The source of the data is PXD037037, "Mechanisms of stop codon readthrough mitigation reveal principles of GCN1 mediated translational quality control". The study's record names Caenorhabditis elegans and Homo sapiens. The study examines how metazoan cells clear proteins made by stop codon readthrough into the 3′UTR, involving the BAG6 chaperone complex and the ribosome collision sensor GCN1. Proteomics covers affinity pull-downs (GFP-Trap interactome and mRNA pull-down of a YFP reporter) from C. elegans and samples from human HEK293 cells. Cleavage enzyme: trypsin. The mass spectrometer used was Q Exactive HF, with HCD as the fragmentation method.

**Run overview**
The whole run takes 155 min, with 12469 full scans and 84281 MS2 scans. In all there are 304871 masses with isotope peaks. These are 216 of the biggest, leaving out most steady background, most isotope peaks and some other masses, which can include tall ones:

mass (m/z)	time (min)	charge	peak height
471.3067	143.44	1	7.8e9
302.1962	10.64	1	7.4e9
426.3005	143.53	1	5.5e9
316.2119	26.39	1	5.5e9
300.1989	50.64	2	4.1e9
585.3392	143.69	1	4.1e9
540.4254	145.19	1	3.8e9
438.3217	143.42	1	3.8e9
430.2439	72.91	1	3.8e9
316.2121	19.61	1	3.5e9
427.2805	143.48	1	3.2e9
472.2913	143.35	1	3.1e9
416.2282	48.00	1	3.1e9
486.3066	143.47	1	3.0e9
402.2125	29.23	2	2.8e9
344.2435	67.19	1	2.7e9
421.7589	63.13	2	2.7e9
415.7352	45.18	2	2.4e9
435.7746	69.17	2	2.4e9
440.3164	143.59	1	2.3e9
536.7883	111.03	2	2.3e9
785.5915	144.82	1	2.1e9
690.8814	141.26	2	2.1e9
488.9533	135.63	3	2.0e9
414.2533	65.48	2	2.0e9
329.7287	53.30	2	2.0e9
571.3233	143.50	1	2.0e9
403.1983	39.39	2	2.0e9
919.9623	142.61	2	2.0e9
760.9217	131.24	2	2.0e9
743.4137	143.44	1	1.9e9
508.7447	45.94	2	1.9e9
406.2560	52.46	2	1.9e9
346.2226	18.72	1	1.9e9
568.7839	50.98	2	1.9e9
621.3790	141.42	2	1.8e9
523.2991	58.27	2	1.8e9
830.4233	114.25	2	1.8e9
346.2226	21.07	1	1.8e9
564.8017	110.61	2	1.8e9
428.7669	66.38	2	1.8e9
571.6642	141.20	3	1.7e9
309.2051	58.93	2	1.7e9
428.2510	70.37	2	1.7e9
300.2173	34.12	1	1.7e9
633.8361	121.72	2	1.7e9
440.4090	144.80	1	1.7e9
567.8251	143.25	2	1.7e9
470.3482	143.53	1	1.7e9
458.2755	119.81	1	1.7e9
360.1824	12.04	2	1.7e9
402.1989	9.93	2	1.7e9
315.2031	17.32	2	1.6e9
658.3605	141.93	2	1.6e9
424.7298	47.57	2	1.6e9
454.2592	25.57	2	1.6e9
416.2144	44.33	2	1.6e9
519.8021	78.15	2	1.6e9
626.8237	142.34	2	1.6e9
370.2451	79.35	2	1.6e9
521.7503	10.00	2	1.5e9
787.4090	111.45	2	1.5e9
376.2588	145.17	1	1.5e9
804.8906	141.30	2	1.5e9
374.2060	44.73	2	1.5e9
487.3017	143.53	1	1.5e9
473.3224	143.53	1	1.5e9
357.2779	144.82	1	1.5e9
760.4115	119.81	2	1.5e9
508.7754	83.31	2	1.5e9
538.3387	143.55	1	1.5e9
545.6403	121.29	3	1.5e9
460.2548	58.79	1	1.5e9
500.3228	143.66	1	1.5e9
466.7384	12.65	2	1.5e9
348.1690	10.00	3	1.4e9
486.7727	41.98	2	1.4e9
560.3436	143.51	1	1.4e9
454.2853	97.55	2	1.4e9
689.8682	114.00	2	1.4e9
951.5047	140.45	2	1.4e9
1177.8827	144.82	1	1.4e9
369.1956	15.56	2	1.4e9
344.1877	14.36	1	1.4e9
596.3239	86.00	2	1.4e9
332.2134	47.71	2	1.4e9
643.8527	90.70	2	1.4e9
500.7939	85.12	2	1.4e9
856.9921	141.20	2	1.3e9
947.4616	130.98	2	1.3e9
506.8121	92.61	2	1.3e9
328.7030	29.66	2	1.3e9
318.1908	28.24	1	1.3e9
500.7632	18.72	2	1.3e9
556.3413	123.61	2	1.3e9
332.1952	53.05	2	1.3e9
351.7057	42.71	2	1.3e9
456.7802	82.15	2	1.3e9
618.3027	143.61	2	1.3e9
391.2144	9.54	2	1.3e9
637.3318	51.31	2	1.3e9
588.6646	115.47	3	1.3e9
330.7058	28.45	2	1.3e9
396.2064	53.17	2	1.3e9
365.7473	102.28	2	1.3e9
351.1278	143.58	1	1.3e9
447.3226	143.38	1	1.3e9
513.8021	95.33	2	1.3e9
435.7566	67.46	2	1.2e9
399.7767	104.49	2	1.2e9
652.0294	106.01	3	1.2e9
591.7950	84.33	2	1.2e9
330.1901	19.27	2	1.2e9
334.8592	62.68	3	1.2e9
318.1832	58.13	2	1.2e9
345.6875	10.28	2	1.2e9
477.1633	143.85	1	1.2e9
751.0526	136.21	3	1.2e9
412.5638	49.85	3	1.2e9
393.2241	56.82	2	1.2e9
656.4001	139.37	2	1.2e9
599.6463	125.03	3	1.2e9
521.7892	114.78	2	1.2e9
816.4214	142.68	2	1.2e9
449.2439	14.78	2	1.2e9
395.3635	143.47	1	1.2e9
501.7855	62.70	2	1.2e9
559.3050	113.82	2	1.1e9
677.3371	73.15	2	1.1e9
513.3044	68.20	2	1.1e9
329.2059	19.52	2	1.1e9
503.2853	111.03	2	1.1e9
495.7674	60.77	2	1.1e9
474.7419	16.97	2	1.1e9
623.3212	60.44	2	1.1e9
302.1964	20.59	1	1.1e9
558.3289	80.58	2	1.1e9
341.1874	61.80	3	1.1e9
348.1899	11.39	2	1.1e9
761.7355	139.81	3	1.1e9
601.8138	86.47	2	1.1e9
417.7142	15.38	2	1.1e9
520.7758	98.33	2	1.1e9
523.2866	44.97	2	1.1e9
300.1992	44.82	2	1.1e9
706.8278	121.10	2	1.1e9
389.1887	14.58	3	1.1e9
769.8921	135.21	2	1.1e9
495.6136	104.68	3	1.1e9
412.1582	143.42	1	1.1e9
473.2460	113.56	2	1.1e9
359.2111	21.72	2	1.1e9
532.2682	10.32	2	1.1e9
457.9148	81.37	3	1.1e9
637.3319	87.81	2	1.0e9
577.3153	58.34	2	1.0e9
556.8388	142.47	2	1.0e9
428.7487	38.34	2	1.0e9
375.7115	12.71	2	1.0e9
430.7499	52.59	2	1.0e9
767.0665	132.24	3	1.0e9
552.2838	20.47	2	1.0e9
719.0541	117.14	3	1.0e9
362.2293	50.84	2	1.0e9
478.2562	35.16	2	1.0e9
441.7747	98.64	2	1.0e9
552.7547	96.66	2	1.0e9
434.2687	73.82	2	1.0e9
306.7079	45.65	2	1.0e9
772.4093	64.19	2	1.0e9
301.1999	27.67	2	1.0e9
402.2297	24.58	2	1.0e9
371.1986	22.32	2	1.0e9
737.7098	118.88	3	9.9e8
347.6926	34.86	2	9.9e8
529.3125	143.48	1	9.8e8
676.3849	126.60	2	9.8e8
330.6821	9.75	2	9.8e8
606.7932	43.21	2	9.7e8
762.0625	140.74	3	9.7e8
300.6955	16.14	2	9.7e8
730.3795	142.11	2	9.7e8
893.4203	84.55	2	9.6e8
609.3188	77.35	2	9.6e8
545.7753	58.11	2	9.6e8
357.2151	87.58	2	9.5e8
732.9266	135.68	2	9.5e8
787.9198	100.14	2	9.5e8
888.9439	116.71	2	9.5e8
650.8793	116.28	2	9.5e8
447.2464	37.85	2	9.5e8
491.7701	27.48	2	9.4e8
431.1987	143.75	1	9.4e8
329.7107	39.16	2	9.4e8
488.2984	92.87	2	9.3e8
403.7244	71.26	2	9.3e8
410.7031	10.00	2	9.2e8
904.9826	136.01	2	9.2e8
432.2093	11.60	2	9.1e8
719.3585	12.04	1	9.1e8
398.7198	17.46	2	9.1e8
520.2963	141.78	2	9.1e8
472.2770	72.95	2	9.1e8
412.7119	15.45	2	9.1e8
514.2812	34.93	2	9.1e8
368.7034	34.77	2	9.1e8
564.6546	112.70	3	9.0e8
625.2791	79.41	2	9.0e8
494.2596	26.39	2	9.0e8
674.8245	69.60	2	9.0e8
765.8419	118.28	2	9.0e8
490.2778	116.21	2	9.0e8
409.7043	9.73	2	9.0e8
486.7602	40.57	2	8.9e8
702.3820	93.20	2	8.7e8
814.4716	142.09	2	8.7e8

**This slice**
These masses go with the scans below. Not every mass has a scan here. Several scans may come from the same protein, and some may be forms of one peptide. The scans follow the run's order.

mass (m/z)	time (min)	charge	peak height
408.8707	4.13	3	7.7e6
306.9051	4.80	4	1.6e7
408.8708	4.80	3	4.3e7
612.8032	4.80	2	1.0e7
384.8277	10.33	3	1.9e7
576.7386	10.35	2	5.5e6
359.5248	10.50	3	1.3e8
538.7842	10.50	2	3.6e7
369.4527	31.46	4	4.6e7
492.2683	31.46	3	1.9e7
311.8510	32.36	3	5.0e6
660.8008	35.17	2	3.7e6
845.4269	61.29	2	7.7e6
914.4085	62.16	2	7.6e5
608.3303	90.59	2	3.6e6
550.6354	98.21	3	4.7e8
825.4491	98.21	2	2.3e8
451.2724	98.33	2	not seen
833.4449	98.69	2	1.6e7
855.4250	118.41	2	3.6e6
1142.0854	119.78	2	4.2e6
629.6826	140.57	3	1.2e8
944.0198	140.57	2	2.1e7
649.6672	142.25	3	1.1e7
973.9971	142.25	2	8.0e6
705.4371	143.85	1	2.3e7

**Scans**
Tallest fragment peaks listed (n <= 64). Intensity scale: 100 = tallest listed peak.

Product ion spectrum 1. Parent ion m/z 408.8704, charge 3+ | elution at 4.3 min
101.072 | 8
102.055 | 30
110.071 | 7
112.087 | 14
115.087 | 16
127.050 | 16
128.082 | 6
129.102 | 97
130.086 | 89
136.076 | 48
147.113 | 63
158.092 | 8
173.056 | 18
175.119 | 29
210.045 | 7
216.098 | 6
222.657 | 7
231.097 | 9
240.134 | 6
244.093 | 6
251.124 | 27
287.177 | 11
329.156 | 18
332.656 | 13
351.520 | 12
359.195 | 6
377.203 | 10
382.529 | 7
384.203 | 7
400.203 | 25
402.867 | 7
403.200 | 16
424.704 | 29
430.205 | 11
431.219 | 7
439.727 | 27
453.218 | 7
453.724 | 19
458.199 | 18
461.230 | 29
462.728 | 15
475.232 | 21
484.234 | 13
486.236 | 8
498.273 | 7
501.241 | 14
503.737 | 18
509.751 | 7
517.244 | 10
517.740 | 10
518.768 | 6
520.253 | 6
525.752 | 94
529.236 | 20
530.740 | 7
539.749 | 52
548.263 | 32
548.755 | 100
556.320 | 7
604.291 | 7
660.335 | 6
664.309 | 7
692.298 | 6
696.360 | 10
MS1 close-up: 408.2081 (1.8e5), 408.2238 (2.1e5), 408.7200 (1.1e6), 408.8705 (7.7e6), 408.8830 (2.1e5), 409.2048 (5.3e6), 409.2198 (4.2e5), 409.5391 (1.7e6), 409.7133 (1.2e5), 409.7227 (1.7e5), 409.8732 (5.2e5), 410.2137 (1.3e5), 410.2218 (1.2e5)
Matches: {"GDREAYRTEK": 0.99}
From: Plectin/eS10 N-terminal domain-containing protein (rps-10, O01869)
Matched peaks: y1 +K = 147.113; y3 +TE = 377.203; y6++ +AYR = 384.203; y8+++ +RE = 351.520; b2 +GD = 173.056; b3 +R = 329.156; b4 +E = 458.199; b5 +A = 529.236; b6 +Y = 692.298; b7++ +R = 424.704; b8++ +T = 475.232; b9++ +E = 539.749; y1-H2O = 129.102; y1-NH3 = 130.086; y3-H2O = 359.195; y7-H2O++ = 439.727; b9-H2O++ = 530.740; a4 = 430.205; a5 = 501.241; a6 = 664.309; prec-H2O+++ = 402.867; int(REAY) = 520.253; imm E = 102.055; imm R-NH3 = 112.087; imm Y = 136.076

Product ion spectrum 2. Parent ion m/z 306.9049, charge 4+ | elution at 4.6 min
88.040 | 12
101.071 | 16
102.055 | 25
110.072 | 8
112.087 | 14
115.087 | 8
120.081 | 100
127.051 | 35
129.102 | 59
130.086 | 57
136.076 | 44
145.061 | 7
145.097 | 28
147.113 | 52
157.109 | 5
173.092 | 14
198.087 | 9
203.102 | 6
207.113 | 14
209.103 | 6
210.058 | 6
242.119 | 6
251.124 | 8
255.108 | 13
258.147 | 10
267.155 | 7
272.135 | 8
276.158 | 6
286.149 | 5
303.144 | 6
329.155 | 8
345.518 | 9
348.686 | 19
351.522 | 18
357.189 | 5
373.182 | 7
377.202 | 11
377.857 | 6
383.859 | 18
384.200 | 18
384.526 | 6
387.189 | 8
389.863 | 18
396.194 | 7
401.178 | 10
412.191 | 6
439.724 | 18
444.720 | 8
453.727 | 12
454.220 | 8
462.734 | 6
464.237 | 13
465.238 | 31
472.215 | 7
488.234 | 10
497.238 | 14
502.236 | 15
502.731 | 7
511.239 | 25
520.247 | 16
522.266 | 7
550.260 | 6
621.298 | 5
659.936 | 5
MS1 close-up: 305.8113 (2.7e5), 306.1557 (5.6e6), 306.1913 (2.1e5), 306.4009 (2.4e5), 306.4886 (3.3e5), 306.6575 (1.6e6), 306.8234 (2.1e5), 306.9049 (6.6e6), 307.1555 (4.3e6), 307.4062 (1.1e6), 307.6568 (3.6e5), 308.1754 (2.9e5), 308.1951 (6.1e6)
Same neutral mass as scan 1, in a different charge state and at about the same time. Shared peaks include scan 1's b3, y1, y3, y6++ and y8+++.
Matches: {"GDREAYRTEK": 0.99}
From: Plectin/eS10 N-terminal domain-containing protein (rps-10, O01869)
Matched peaks: y1 +K = 147.113; y2 +E = 276.158; y3 +T = 377.202; y4++ +R = 267.155; y5++ +Y = 348.686; y6++ +A = 384.200; y8+++ +RE = 351.522; y9+++ +D = 389.863; b3 +GDR = 329.155; y1-H2O = 129.102; y1-NH3 = 130.086; y2-H2O = 258.147; y7-H2O++ = 439.724; a2 = 145.061; int(REA) = 357.189; int(DRE) = 401.178; int(DREA) = 472.215; int(REAY) = 520.247; int(YRTE) = 550.260; imm D = 88.040; imm E = 102.055; imm R-NH3 = 112.087; imm Y = 136.076

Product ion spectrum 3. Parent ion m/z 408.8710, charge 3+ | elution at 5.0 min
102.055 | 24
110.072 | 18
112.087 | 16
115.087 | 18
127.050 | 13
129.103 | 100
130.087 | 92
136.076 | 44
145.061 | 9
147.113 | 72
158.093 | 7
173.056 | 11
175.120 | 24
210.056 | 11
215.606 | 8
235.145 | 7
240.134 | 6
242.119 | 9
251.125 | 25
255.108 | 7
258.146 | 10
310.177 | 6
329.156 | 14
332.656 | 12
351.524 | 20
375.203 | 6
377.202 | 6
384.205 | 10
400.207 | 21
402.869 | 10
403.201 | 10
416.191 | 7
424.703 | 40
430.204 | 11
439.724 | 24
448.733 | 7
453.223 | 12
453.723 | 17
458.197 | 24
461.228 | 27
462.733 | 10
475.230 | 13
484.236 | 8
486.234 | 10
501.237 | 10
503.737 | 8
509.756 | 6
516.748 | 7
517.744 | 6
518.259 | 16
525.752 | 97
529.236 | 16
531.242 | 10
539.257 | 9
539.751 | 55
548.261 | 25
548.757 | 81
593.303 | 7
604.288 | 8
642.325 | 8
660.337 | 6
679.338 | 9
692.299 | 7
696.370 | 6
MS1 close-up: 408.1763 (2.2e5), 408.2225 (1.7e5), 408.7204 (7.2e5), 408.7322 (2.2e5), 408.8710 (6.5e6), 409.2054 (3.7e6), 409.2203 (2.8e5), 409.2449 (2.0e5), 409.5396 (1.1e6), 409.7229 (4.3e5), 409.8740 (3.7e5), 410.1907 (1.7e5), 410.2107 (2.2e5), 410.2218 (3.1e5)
Same neutral mass as scan 2, in a different charge state and at about the same time. Recurring here: scan 2's b3, y1, y3 and y6++.
Matches: {"GDREAYRTEK": 0.99}
From: Plectin/eS10 N-terminal domain-containing protein (rps-10, O01869)
Matched peaks: y1 +K = 147.113; y3 +TE = 377.202; y5 +YR = 696.370; y6++ +A = 384.205; y7++ +E = 448.733; b2 +GD = 173.056; b3 +R = 329.156; b4 +E = 458.197; b5 +A = 529.236; b6 +Y = 692.299; b7++ +R = 424.703; b8++ +T = 475.230; b9++ +E = 539.751; y1-H2O = 129.103; y1-NH3 = 130.087; y2-H2O = 258.146; y5-NH3 = 679.338; y6-H2O++ = 375.203; y7-H2O++ = 439.724; y8-NH3++ = 518.259; b7-NH3++ = 416.191; b9-NH3++ = 531.242; a2 = 145.061; a4 = 430.204; prec-H2O+++ = 402.869; prec-NH3+++ = 403.201; imm E = 102.055; imm R-NH3 = 112.087; imm Y = 136.076

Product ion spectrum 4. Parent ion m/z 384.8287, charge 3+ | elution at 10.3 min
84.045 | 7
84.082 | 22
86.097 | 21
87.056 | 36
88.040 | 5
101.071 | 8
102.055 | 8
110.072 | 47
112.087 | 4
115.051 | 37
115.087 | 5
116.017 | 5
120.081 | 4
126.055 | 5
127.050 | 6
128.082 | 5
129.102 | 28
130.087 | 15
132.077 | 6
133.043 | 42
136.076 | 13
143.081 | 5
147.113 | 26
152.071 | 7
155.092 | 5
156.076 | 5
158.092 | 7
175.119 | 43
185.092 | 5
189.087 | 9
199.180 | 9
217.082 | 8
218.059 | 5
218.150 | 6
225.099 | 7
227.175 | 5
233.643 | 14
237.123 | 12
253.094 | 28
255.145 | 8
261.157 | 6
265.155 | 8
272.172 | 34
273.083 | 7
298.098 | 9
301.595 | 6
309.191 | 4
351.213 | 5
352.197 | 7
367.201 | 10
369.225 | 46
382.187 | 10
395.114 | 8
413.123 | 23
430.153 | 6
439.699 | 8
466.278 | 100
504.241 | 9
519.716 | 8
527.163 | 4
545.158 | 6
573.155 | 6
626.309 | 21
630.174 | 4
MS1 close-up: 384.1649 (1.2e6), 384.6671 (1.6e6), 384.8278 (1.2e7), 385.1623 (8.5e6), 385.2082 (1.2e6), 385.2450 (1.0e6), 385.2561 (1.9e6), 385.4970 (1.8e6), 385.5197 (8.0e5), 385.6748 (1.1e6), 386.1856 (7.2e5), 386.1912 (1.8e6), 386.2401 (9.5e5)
Matches: {"GGC[+57.0215]DHC[+57.0215]PPPR": 0.99}
From: Nematode cuticle collagen N-terminal domain-containing protein (col-181, Q23150)
Matched peaks: y1 +R = 175.119; y2 +P = 272.172; y3 +P = 369.225; y4 +P = 466.278; y4++ = 233.643; y5 +C[+57.0215] = 626.309; y6++ +H = 382.187; y7++ +D = 439.699; y8++ +C[+57.0215] = 519.716; b2 +GG = 115.051; b5 +C[+57.0215]DH = 527.163; y1-NH3 = 158.092; y2-NH3 = 255.145; y3-H2O = 351.213; y3-NH3 = 352.197; a2 = 87.056; int(GC[+57.0215]) = 218.059; int(DH-CO) = 225.099; int(DH) = 253.094; int(HC[+57.0215]) = 298.098; int(C[+57.0215]DH) = 413.123; int(C[+57.0215]DHC[+57.0215]) = 573.155; imm D = 88.040; imm H = 110.072; imm R-NH3 = 112.087; imm C(cam) = 133.043

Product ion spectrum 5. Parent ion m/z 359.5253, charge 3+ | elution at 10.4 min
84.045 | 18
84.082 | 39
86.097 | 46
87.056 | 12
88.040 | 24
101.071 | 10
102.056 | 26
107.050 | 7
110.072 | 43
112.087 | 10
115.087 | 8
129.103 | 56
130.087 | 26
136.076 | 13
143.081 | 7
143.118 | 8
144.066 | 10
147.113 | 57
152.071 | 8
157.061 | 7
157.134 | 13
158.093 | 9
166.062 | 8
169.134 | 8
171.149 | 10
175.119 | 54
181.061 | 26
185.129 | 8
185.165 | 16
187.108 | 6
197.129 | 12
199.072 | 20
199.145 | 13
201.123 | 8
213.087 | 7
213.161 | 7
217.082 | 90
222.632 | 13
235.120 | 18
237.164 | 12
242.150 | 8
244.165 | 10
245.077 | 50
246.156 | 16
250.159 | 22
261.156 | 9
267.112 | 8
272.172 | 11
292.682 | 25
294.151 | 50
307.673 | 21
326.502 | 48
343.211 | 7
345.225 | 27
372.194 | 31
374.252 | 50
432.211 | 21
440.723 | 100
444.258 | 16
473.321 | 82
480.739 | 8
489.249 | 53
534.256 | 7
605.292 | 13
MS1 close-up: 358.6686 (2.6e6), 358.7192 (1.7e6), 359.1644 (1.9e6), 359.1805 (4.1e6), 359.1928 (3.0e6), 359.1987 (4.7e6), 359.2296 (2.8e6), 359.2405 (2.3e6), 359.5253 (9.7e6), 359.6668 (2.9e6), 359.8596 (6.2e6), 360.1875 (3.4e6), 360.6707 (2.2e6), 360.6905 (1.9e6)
Matches: {"VPHEDRAPR": 0.99}
From: Plectin/eS10 N-terminal domain-containing protein (rps-10, O01869)
Matched peaks: y1 +R = 175.119; y2 +P = 272.172; y3 +A = 343.211; y4++ +R = 250.159; y5++ +D = 307.673; y6++ +E = 372.194; y7++ +H = 440.723; y7+++ = 294.151; y8++ +P = 489.249; y8+++ = 326.502; b2 +VP = 197.129; y1-NH3 = 158.093; y7-NH3++ = 432.211; y8-NH3++ = 480.739; a2 = 169.134; imm E-H2O = 84.045; imm D = 88.040; imm E = 102.056; imm H = 110.072; imm R-NH3 = 112.087

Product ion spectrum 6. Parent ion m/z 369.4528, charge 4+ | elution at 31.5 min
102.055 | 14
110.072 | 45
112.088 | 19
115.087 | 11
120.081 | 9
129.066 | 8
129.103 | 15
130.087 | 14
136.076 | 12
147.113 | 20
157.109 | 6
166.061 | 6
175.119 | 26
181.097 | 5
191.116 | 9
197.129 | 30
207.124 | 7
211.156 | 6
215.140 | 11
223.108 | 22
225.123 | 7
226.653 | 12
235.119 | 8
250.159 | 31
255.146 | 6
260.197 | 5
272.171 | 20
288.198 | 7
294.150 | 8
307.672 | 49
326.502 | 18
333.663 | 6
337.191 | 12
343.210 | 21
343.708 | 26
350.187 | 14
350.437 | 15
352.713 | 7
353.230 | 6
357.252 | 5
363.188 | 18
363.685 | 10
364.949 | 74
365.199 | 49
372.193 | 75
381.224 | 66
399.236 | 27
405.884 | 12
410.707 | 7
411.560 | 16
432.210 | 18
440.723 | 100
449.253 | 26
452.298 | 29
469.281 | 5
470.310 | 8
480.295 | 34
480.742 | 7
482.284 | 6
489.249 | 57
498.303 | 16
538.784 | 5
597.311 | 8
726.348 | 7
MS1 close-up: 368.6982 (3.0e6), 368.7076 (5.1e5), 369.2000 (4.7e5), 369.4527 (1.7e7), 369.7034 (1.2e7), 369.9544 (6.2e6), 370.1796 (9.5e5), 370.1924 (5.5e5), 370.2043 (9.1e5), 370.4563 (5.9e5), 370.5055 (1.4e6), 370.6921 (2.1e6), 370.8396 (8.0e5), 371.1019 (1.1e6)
Against scan 5, the neutral mass is about 398.23 Da heavier. The peaks in common include scan 5's y3, y4++, y5++, y6++, y7++, y7+++, y8++ and y8+++.
Matches: {"EIRVPHEDRAPR": 0.99}
From: Plectin/eS10 N-terminal domain-containing protein (rps-10, O01869)
Matched peaks: y1 +R = 175.119; y2 +P = 272.171; y3 +A = 343.210; y4++ +R = 250.159; y5++ +D = 307.672; y6++ +E = 372.193; y7++ +H = 440.723; y7+++ = 294.150; y8++ +P = 489.249; y8+++ = 326.502; y9++ +V = 538.784; y10+++ +R = 411.560; y11+++ +I = 449.253; y11++++ = 337.191; b3 +EIR = 399.236; b4 +V = 498.303; y1-H2O = 157.109; y2-NH3 = 255.146; y4-NH3 = 482.284; y5-NH3 = 597.311; y6-NH3 = 726.348; y6-H2O++ = 363.188; y7-NH3++ = 432.210; b2-H2O = 225.123; b3-H2O = 381.224; b3-H2O++ = 191.116; b4-H2O = 480.295; a1 = 102.055; a2 = 215.140; a4 = 470.310; prec-H2O++++ = 364.949; prec-NH3++++ = 365.199; int(VP) = 197.129; int(PH-CO) = 207.124; int(PH) = 235.119; int(RVP) = 353.230; imm H = 110.072; imm R-NH3 = 112.088

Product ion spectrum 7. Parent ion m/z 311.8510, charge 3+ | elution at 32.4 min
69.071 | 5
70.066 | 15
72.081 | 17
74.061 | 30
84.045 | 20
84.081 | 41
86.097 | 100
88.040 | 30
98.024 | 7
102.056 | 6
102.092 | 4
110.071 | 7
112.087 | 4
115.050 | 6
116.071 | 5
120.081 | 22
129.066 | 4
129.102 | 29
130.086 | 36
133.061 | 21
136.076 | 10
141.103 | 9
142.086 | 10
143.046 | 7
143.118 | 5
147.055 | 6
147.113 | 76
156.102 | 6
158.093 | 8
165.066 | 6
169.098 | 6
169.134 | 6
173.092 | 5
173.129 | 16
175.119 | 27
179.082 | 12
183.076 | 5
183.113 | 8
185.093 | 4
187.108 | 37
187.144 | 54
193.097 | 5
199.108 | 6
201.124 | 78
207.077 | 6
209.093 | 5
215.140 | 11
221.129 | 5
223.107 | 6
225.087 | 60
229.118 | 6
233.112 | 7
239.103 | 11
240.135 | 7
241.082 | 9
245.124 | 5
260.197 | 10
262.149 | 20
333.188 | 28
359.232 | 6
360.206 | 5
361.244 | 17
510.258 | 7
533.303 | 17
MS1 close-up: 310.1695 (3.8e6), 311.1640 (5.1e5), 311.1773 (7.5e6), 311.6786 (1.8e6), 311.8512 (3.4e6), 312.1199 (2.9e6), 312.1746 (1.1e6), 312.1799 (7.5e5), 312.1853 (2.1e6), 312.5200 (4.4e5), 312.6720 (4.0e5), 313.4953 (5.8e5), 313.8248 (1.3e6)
Matches: {"TLK[+58.0055]SLASR": 0.75}
From: Plectin/eS10 N-terminal domain-containing protein (rps-10, O01869), if the peptide is right
Matched peaks: y1 +R = 175.119; y2 +S = 262.149; y3 +A = 333.188; y5 +SL = 533.303; y6++ +K[+58.0055] = 360.206; b2 +TL = 215.140; b3++ +K[+58.0055] = 201.124; y1-NH3 = 158.093; y2-NH3 = 245.124; a1 = 74.061; a2 = 187.144; imm L/I = 86.097; imm R-NH3 = 112.087

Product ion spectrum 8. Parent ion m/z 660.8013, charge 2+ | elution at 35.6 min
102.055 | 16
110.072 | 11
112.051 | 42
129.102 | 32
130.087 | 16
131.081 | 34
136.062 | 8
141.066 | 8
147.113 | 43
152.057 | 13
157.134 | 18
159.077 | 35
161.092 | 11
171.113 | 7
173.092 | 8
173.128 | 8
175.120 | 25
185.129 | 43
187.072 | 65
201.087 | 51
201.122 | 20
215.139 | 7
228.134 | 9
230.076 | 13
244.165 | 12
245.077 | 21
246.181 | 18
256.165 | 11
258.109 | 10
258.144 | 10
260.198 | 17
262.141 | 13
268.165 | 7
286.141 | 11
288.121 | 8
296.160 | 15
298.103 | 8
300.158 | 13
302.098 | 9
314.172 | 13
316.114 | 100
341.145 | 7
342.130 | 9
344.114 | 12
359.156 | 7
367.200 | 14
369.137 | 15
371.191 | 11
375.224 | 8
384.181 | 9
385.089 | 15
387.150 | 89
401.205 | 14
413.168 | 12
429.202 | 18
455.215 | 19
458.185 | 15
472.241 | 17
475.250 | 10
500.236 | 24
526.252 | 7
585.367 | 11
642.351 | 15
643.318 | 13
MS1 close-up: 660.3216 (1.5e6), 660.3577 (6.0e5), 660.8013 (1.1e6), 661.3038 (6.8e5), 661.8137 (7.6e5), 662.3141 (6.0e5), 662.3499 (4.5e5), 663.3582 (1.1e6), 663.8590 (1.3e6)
Matches: {"SADDNETINDVK": 0.90}
From: Uncharacterized protein (CELE_Y46G5A.14, Q9U2F4)
Matched peaks: y1 +K = 147.113; y2 +V = 246.181; y4 +ND = 475.250; b2 +SA = 159.077; y1-H2O = 129.102; y1-NH3 = 130.087; y7-NH3++ = 401.205; b2-H2O = 141.066; a2 = 131.081; imm E = 102.055

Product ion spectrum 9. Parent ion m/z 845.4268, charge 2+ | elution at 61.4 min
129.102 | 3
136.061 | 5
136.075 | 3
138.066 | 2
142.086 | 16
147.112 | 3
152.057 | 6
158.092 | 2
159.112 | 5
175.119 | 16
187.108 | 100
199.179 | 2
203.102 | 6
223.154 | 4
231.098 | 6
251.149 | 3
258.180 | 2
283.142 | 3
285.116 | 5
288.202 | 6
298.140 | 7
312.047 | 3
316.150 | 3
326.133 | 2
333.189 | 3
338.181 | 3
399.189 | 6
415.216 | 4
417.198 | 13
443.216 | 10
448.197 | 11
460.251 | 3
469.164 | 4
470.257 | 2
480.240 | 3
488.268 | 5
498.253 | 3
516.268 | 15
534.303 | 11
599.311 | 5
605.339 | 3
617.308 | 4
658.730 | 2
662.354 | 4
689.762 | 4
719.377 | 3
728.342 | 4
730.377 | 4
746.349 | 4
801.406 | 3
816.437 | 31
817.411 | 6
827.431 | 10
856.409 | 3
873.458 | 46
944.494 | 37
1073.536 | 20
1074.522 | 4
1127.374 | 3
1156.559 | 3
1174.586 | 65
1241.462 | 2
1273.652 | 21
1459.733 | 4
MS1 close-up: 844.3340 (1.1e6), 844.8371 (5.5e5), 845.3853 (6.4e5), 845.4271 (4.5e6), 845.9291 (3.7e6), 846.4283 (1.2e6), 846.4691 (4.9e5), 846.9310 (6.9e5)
Matches: {"TEK[+58.0055]VTEAGPGGAPVYR": 0.75}
From: Plectin/eS10 N-terminal domain-containing protein (rps-10, O01869), if the peptide is right
Matched peaks: y1 +R = 175.119; y2 +Y = 338.181; y4 +PV = 534.303; y5 +A = 605.339; y6 +G = 662.354; y7 +G = 719.377; y8 +P = 816.437; y9 +G = 873.458; y10 +A = 944.494; y11 +E = 1073.536; y12 +T = 1174.586; y13 +V = 1273.652; y14 +K[+58.0055] = 1459.733; y14++ = 730.377; b2 +TE = 231.098; b3 +K[+58.0055] = 417.198; b4 +V = 516.268; b5 +T = 617.308; b6 +E = 746.349; b12 = 1156.559; y1-NH3 = 158.092; b3-H2O = 399.189; b4-H2O = 498.253; b5-H2O = 599.311; b6-H2O = 728.342; b8-H2O = 856.409; a2 = 203.102; a4 = 488.268; int(AGPG) = 283.142; int(EK[+58.0055]-H2O) = 298.140; int(EK[+58.0055]) = 316.150; int(EK[+58.0055]V) = 415.216; imm Y = 136.075

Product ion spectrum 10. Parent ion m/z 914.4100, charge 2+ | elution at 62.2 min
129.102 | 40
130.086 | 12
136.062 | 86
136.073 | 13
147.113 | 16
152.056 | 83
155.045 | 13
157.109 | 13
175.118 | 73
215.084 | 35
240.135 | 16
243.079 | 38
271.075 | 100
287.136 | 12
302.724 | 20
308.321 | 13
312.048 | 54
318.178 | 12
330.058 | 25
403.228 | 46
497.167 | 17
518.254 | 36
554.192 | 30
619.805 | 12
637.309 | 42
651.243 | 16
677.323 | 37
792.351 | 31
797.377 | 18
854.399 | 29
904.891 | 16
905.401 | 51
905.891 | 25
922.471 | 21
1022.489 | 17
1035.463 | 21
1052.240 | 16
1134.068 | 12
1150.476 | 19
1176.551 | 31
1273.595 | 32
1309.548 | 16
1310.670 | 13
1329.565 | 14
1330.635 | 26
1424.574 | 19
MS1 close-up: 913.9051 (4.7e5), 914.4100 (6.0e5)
Matches: {"RYLEDDSDTVDDVER as its M+1 isotope": 0.85}
From: CCR4-NOT transcription complex subunit 4 (ntl-4, Q9GYQ9)
Matched peaks: y1 +R = 175.118; y3 +VE = 403.228; y4 +D = 518.254; y9 = 1035.463; y10 +D = 1150.476; b5 = 677.323; b6 +D = 792.351; b11 = 1309.548; b12 +D = 1424.574; y1-H2O = 157.109; y2-NH3 = 287.136; prec-H2O++ = 904.891; imm Y = 136.073; prec-H2O++ isotope = 905.401

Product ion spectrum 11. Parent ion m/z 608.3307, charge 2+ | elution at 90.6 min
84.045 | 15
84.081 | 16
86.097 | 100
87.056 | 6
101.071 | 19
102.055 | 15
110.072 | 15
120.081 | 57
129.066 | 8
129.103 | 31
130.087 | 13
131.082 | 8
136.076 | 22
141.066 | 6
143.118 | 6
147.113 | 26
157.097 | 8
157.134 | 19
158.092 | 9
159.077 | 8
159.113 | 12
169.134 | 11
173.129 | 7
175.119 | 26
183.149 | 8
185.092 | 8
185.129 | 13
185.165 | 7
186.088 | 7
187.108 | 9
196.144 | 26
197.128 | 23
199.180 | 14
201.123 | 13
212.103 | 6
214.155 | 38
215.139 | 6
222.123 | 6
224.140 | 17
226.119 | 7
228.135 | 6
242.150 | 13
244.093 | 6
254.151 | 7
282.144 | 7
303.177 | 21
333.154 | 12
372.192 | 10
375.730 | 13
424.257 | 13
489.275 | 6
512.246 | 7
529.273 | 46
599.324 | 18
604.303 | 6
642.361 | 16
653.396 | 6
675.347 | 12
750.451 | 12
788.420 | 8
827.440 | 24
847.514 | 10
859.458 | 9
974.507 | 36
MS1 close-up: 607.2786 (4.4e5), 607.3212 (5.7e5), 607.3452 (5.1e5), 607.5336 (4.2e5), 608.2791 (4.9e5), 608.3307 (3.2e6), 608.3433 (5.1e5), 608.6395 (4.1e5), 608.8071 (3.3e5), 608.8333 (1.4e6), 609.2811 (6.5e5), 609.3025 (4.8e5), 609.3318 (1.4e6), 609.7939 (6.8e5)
Matches: {"QLFGQLPEQR": 0.99}
From: CCR4-NOT transcription complex subunit 4 (ntl-4, Q9GYQ9)
Matched peaks: y1 +R = 175.119; y2 +Q = 303.177; y4 +PE = 529.273; y5 +L = 642.361; y7 +GQ = 827.440; y8 +F = 974.507; b2 +QL = 242.150; y1-NH3 = 158.092; y4-NH3 = 512.246; b2-H2O = 224.140; b3-NH3 = 372.192; a1 = 101.071; a2 = 214.155; prec-H2O++ = 599.324; int(GQ) = 186.088; int(FGQ) = 333.154; imm E-H2O = 84.045; imm L/I = 86.097; imm E = 102.055; imm F = 120.081

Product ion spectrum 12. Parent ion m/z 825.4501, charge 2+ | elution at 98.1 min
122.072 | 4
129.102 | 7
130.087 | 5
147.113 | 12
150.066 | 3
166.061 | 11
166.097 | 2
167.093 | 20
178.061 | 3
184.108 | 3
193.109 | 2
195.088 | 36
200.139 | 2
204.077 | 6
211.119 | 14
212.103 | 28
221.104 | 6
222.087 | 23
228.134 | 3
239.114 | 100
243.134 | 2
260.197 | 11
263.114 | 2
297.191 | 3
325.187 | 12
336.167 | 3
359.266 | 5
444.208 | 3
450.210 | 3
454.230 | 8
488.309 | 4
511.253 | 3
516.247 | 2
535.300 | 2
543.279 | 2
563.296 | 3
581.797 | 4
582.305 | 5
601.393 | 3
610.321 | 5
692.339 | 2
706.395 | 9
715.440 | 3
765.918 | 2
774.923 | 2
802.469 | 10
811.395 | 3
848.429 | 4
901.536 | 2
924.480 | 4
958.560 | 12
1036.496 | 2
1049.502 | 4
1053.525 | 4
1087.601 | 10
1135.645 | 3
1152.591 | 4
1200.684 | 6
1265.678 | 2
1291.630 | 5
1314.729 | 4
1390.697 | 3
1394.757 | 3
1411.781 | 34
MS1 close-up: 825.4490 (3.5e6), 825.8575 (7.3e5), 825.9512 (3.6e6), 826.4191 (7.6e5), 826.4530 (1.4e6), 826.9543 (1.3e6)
Matches: {"THPNIEGVSNLEVIK": 0.99}
From: Plectin/eS10 N-terminal domain-containing protein (rps-10, O01869)
Matched peaks: y1 +K = 147.113; y2 +I = 260.197; y3 +V = 359.266; y4 +E = 488.309; y5 +L = 601.393; y6 +N = 715.440; y7 +S = 802.469; y8 +V = 901.536; y9 +G = 958.560; y10 +E = 1087.601; y11 +I = 1200.684; y12 +N = 1314.729; y13 +P = 1411.781; y13++ = 706.395; y14++ +H = 774.923; b2 +TH = 239.114; b3 +P = 336.167; b4 +N = 450.210; b5 +I = 563.296; b6 +E = 692.339; b8 +GV = 848.429; b10 +SN = 1049.502; b11++ +L = 581.797; b12 +E = 1291.630; b13 +V = 1390.697; y1-H2O = 129.102; y1-NH3 = 130.087; y10-H2O++ = 535.300; y13-NH3 = 1394.757; y14-H2O++ = 765.918; b2-H2O = 221.104; b10-H2O++ = 516.247; a2 = 211.119; int(PN-CO) = 184.108; int(NI-CO) = 200.139; int(PN) = 212.103; int(NI) = 228.134; int(IE) = 243.134; int(PNI) = 325.187; int(SNLE) = 444.208; int(PNIE) = 454.230; int(PNIEG) = 511.253; int(PNIEGV) = 610.321

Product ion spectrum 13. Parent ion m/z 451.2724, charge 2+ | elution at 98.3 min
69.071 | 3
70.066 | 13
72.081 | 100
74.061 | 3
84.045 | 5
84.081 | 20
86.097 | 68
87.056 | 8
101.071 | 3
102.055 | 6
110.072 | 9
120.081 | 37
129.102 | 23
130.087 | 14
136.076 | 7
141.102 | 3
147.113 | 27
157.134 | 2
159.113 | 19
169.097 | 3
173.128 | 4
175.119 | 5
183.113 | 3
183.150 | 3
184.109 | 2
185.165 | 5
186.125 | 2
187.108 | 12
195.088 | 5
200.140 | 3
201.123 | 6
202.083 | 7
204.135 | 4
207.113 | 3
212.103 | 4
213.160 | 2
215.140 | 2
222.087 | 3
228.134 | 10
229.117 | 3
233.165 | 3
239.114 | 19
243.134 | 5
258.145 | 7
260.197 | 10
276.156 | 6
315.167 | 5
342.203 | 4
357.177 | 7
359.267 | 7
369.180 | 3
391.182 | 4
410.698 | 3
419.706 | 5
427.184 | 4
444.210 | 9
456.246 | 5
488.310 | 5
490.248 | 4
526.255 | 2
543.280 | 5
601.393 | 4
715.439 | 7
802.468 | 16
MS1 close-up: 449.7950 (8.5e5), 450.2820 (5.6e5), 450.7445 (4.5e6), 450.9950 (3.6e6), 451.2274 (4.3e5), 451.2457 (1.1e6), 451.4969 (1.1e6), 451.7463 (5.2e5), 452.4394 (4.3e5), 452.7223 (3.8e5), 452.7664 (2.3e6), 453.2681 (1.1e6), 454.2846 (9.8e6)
Compared with scan 12, the neutral mass is about 748.36 Da lighter. The peaks in common include scan 12's y1, y2, y3, y4, y5, y6 and y7. Moved by the same mass: scan 12's b12 to 543.280 (b5 here).
Matches: {"VSNLEVIK": 0.99}
From: Plectin/eS10 N-terminal domain-containing protein (rps-10, O01869)
Matched peaks: y1 +K = 147.113; y2 +I = 260.197; y3 +V = 359.267; y4 +E = 488.310; y5 +L = 601.393; y6 +N = 715.439; y7 +S = 802.468; b2 +VS = 187.108; b5 +NLE = 543.280; y1-H2O = 129.102; y1-NH3 = 130.087; b2-H2O = 169.097; b5-NH3 = 526.255; a2 = 159.113; int(VI-CO) = 185.165; int(NL-CO) = 200.140; int(EV-CO) = 201.123; int(SN) = 202.083; int(VI) = 213.160; int(LE-CO) = 215.140; int(NL) = 228.134; int(EV) = 229.117; int(LE) = 243.134; int(SNL) = 315.167; int(LEV) = 342.203; int(NLE) = 357.177; int(SNLE) = 444.210; int(NLEV) = 456.246; imm V = 72.081; imm E-H2O = 84.045; imm K-NH3 = 84.081; imm L/I = 86.097; imm N = 87.056; imm E = 102.055

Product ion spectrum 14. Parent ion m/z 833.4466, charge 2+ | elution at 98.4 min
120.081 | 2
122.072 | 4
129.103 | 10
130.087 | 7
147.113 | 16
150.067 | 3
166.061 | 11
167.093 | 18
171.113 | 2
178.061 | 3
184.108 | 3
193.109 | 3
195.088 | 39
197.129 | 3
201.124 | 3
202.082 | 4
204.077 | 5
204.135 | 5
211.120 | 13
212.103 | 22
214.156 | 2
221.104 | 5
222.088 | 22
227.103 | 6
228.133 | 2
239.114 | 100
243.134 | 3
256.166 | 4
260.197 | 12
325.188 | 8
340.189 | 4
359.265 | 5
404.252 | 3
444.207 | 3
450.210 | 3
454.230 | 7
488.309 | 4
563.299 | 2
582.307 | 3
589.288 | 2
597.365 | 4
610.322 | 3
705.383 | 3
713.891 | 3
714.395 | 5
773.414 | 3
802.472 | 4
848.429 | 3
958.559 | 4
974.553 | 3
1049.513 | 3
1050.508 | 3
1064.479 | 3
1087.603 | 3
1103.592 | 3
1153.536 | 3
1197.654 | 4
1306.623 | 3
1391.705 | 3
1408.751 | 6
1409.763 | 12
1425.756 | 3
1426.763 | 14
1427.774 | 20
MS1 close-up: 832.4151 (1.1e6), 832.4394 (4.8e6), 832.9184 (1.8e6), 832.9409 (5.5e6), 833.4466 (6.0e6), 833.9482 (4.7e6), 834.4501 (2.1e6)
Matches: unknown

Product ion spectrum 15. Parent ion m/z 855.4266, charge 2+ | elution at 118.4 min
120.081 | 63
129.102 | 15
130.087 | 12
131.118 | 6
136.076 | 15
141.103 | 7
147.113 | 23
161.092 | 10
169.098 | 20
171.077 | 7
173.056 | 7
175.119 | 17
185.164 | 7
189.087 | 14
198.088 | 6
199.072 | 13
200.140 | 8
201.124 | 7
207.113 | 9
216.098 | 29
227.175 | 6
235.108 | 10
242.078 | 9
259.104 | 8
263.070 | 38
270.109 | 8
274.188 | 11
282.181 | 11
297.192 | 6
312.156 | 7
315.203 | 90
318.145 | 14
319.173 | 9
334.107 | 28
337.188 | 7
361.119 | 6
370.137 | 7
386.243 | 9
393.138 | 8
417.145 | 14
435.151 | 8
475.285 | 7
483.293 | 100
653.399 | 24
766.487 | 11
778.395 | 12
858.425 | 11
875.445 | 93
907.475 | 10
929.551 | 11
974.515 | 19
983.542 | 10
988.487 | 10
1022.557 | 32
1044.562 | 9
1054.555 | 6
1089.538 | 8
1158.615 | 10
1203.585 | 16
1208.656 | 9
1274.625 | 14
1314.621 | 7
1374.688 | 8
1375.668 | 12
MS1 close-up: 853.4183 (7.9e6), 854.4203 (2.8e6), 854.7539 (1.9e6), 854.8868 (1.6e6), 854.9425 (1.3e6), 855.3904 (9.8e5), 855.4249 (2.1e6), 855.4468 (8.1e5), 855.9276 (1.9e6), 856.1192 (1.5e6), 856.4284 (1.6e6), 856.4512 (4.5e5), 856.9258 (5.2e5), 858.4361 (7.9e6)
Matches: {"TSFSENDYLGIPAPAK": 0.99}
From: CCR4-NOT transcription complex subunit 4 (ntl-4, Q9GYQ9)
Matched peaks: y1 +K = 147.113; y3 +PA = 315.203; y4 +A = 386.243; y5 +P = 483.293; y7 +GI = 653.399; y8 +L = 766.487; y9 +Y = 929.551; y11 +ND = 1158.615; y13 +SE = 1374.688; b2 +TS = 189.087; y1-H2O = 129.102; y1-NH3 = 130.087; y2-H2O = 200.140; y2-NH3 = 201.124; y3-H2O = 297.192; b2-H2O = 171.077; b3-H2O = 318.145; a2 = 161.092; int(PA-CO) = 141.103; int(PA) = 169.098; int(SF-CO) = 207.113; int(SF) = 235.108; int(IPA) = 282.181; int(PAPA) = 337.188; int(NDY) = 393.138; imm F = 120.081; imm Y = 136.076
Apparently also in the isolation window: M[+15.9949]DATANDVPPMFEVR [z=2] - y1 = 175.119; b2 = 263.070; y2 = 274.188; b3 = 334.107; y6 = 778.395; y7 = 875.445; y8 = 974.515; y9 = 1089.538; y10 = 1203.585; y11 = 1274.625; y12 = 1375.668

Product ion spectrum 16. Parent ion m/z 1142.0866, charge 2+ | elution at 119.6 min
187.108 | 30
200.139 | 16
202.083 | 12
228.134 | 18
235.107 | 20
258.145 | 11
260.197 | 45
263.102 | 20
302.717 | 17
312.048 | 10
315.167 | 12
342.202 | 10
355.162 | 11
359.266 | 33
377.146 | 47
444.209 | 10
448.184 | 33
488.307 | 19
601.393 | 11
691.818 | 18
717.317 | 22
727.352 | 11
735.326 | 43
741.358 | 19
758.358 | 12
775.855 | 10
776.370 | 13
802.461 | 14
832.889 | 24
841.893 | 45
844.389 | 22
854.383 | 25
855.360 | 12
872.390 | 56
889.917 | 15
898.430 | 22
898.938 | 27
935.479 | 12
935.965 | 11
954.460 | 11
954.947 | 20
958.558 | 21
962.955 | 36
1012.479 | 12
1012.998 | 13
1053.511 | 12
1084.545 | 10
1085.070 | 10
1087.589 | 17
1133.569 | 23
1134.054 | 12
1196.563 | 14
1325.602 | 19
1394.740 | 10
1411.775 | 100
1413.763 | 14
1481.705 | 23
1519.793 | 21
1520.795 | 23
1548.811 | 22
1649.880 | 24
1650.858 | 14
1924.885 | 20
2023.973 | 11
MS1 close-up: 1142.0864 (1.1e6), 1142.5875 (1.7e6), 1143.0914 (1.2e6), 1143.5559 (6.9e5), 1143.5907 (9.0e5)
Relative to scan 12, the neutral mass is about 633.27 Da heavier. The peaks in common include that scan's y2, y3, y4, y5, y7, y9, y10 and y13. Moved by the same mass, divided by the ion's charge: that scan's b2 to 872.390 (b7 here), b5 to 1196.563 (b10 here), b6 to 1325.602 (b11 here), b8 to 1481.705 (b13 here), b11++ to 898.430 (b16++ here).
Matches: {"DFNAK[+58.0055]THPNIEGVSNLEVIK": 0.75}
From: Plectin/eS10 N-terminal domain-containing protein (rps-10, O01869), if the peptide is right
Matched peaks: y2 +IK = 260.197; y3 +V = 359.266; y4 +E = 488.307; y5 +L = 601.393; y7 +SN = 802.461; y9 +GV = 958.558; y10 +E = 1087.589; y13 +PNI = 1411.775; y14 +H = 1548.811; y15 +T = 1649.880; b2 +DF = 263.102; b3 +N = 377.146; b4 +A = 448.184; b6 +K[+58.0055]T = 735.326; b7 +H = 872.390; b10 +PNI = 1196.563; b11 +E = 1325.602; b12++ +G = 691.818; b13 +V = 1481.705; b13++ = 741.358; b15++ +SN = 841.893; b16++ +L = 898.430; b17 +E = 1924.885; b17++ = 962.955; b18 +V = 2023.973; b18++ = 1012.479; y13-NH3 = 1394.740; b6-H2O = 717.317; b7-H2O = 854.383; b7-NH3 = 855.360; b14-H2O++ = 775.855; b14-NH3++ = 776.370; b15-H2O++ = 832.889; b16-NH3++ = 889.917; b17-NH3++ = 954.460; a2 = 235.107; a7 = 844.389; prec-NH3++ = 1133.569; int(VS) = 187.108; int(NI-CO) = 200.139; int(SN) = 202.083; int(NI) = 228.134; int(AK[+58.0055]) = 258.145; int(SNL) = 315.167; int(LEV) = 342.202; int(SNLE) = 444.209; b16++ isotope = 898.938

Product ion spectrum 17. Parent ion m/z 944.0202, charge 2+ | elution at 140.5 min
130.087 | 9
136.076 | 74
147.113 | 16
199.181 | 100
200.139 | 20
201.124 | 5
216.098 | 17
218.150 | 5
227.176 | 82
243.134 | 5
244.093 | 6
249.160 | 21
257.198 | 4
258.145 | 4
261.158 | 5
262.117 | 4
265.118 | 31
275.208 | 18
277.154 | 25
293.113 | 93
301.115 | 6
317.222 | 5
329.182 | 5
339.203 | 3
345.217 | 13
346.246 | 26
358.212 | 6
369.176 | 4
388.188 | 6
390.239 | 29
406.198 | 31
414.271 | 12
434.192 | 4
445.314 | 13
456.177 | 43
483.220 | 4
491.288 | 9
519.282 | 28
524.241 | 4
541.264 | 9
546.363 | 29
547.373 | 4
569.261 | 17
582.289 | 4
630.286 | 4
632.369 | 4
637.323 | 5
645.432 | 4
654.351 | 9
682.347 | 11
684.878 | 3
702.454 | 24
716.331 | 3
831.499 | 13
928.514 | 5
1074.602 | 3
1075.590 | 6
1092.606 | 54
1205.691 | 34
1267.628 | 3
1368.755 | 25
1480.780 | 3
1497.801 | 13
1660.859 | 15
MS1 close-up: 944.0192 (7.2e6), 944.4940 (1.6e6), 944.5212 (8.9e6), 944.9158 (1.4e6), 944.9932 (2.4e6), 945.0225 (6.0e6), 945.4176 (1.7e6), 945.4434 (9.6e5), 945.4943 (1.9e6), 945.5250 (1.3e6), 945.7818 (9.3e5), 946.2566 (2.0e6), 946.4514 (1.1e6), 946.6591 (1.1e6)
Matches: {"LIYEYLFNEGVTVAKK": 0.99}
From: Plectin/eS10 N-terminal domain-containing protein (rps-10, O01869)
Matched peaks: y1 +K = 147.113; y2 +K = 275.208; y3 +A = 346.246; y4 +V = 445.314; y5 +T = 546.363; y6 +V = 645.432; y7 +G = 702.454; y8 +E = 831.499; y10 +FN = 1092.606; y11 +L = 1205.691; y12 +Y = 1368.755; y12++ = 684.878; y13 +E = 1497.801; y14 +Y = 1660.859; b2 +LI = 227.176; b3 +Y = 390.239; b4 +E = 519.282; b5 +Y = 682.347; y1-NH3 = 130.087; y2-H2O = 257.198; y9-NH3 = 928.514; y10-H2O = 1074.602; y13-NH3 = 1480.780; a2 = 199.181; a4 = 491.288; a5 = 654.351; int(AK) = 200.139; int(VT) = 201.124; int(NE-CO) = 216.098; int(NE) = 244.093; int(IY-CO) = 249.160; int(GVT) = 258.145; int(LF) = 261.158; int(FN) = 262.117; int(YE-CO) = 265.118; int(IY) = 277.154; int(YE) = 293.113; int(NEG) = 301.115; int(IYE-H2O) = 388.188; int(IYE) = 406.198; int(YEY) = 456.177; int(IYEY) = 569.261; imm Y = 136.076

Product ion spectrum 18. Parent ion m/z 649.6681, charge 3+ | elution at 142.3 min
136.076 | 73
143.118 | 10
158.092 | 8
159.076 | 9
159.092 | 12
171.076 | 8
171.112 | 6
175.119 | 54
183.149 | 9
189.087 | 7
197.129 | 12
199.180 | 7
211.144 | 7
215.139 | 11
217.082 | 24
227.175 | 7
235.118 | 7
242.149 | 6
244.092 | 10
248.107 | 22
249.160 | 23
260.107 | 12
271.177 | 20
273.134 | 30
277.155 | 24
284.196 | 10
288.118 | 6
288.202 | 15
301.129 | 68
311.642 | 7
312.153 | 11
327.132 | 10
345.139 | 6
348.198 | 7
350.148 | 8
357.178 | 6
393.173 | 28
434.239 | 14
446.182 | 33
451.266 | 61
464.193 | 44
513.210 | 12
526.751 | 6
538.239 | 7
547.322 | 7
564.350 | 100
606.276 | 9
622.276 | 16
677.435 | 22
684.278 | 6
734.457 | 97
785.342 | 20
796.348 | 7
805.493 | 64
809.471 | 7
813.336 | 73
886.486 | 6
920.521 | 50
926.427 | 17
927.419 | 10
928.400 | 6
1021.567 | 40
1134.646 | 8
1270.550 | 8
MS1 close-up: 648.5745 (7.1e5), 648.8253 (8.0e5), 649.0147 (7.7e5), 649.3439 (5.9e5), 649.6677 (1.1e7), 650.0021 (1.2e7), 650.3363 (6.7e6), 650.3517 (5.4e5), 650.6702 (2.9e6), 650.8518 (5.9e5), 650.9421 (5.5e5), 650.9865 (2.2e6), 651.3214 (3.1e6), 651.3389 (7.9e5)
Matches: {"HYYWYLTDAGILYLR": 0.99}
From: Plectin/eS10 N-terminal domain-containing protein (rps-10, O01869)
Matched peaks: y1 +R = 175.119; y2 +L = 288.202; y3 +Y = 451.266; y4 +L = 564.350; y5 +I = 677.435; y6 +G = 734.457; y7 +A = 805.493; y8 +D = 920.521; y9 +T = 1021.567; y10 +L = 1134.646; b2 +HY = 301.129; b3 +Y = 464.193; b5 +WY = 813.336; b6 +L = 926.427; b10 = 1270.550; y1-NH3 = 158.092; y2-NH3 = 271.177; y3-NH3 = 434.239; y4-NH3 = 547.322; b3-H2O = 446.182; a2 = 273.134; a5 = 785.342; int(GI-CO) = 143.118; int(GI) = 171.112; int(TD-CO) = 189.087; int(LT-H2O) = 197.129; int(IL-CO) = 199.180; int(LT) = 215.139; int(TD) = 217.082; int(IL) = 227.175; int(AGI) = 242.149; int(DAG) = 244.092; int(YL-CO) = 249.160; int(YL) = 277.155; int(GIL) = 284.196; int(TDA) = 288.118; int(YY) = 327.132; int(TDAG) = 345.139; int(YW) = 350.148; int(DAGI) = 357.178; int(YYW) = 513.210; imm Y = 136.076; imm W = 159.092

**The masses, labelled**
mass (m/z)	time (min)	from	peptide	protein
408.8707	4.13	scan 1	GDREAYRTEK	rps-10
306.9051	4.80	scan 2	GDREAYRTEK	rps-10
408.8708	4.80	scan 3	GDREAYRTEK	rps-10
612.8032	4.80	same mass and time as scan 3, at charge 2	GDREAYRTEK	rps-10
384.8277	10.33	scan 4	GGC[+57.0215]DHC[+57.0215]PPPR	col-181
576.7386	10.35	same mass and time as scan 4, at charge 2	GGC[+57.0215]DHC[+57.0215]PPPR	col-181
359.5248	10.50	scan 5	VPHEDRAPR	rps-10
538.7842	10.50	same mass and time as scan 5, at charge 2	VPHEDRAPR	rps-10
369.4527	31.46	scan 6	EIRVPHEDRAPR	rps-10
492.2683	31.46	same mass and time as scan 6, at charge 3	EIRVPHEDRAPR	rps-10
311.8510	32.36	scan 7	TLK[+58.0055]SLASR (uncertain)	rps-10, if the peptide is right
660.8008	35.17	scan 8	SADDNETINDVK	Uncharacterized protein (Q9U2F4)
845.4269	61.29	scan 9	TEK[+58.0055]VTEAGPGGAPVYR (uncertain)	rps-10, if the peptide is right
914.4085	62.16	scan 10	RYLEDDSDTVDDVER as its M+1 isotope	ntl-4
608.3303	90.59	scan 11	QLFGQLPEQR	ntl-4
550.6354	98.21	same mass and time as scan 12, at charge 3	THPNIEGVSNLEVIK	rps-10
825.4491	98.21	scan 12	THPNIEGVSNLEVIK	rps-10
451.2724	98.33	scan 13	VSNLEVIK	rps-10
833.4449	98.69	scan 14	unlabelled	-
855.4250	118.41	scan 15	TSFSENDYLGIPAPAK	ntl-4
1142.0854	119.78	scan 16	DFNAK[+58.0055]THPNIEGVSNLEVIK (uncertain)	rps-10, if the peptide is right
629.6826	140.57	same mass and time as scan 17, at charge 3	LIYEYLFNEGVTVAKK	rps-10
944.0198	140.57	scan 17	LIYEYLFNEGVTVAKK	rps-10
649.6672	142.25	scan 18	HYYWYLTDAGILYLR	rps-10
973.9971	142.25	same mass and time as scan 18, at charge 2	HYYWYLTDAGILYLR	rps-10
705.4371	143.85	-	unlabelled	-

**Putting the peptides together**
- Scans 1, 2, 3, 5, 6, 12, 13, 17 and 18: 7 peptides of Plectin/eS10 N-terminal domain-containing protein (rps-10, O01869). These scans cover residues 10-25, 31-45, 64-78, 98-109 and 116-125 of its 149 residues. Scans 7, 9 and 16 may belong here too.
- Scans 10, 11 and 15: 3 peptides of CCR4-NOT transcription complex subunit 4 (ntl-4, Q9GYQ9). These scans cover residues 274-288, 392-407 and 523-532 of its 796 residues.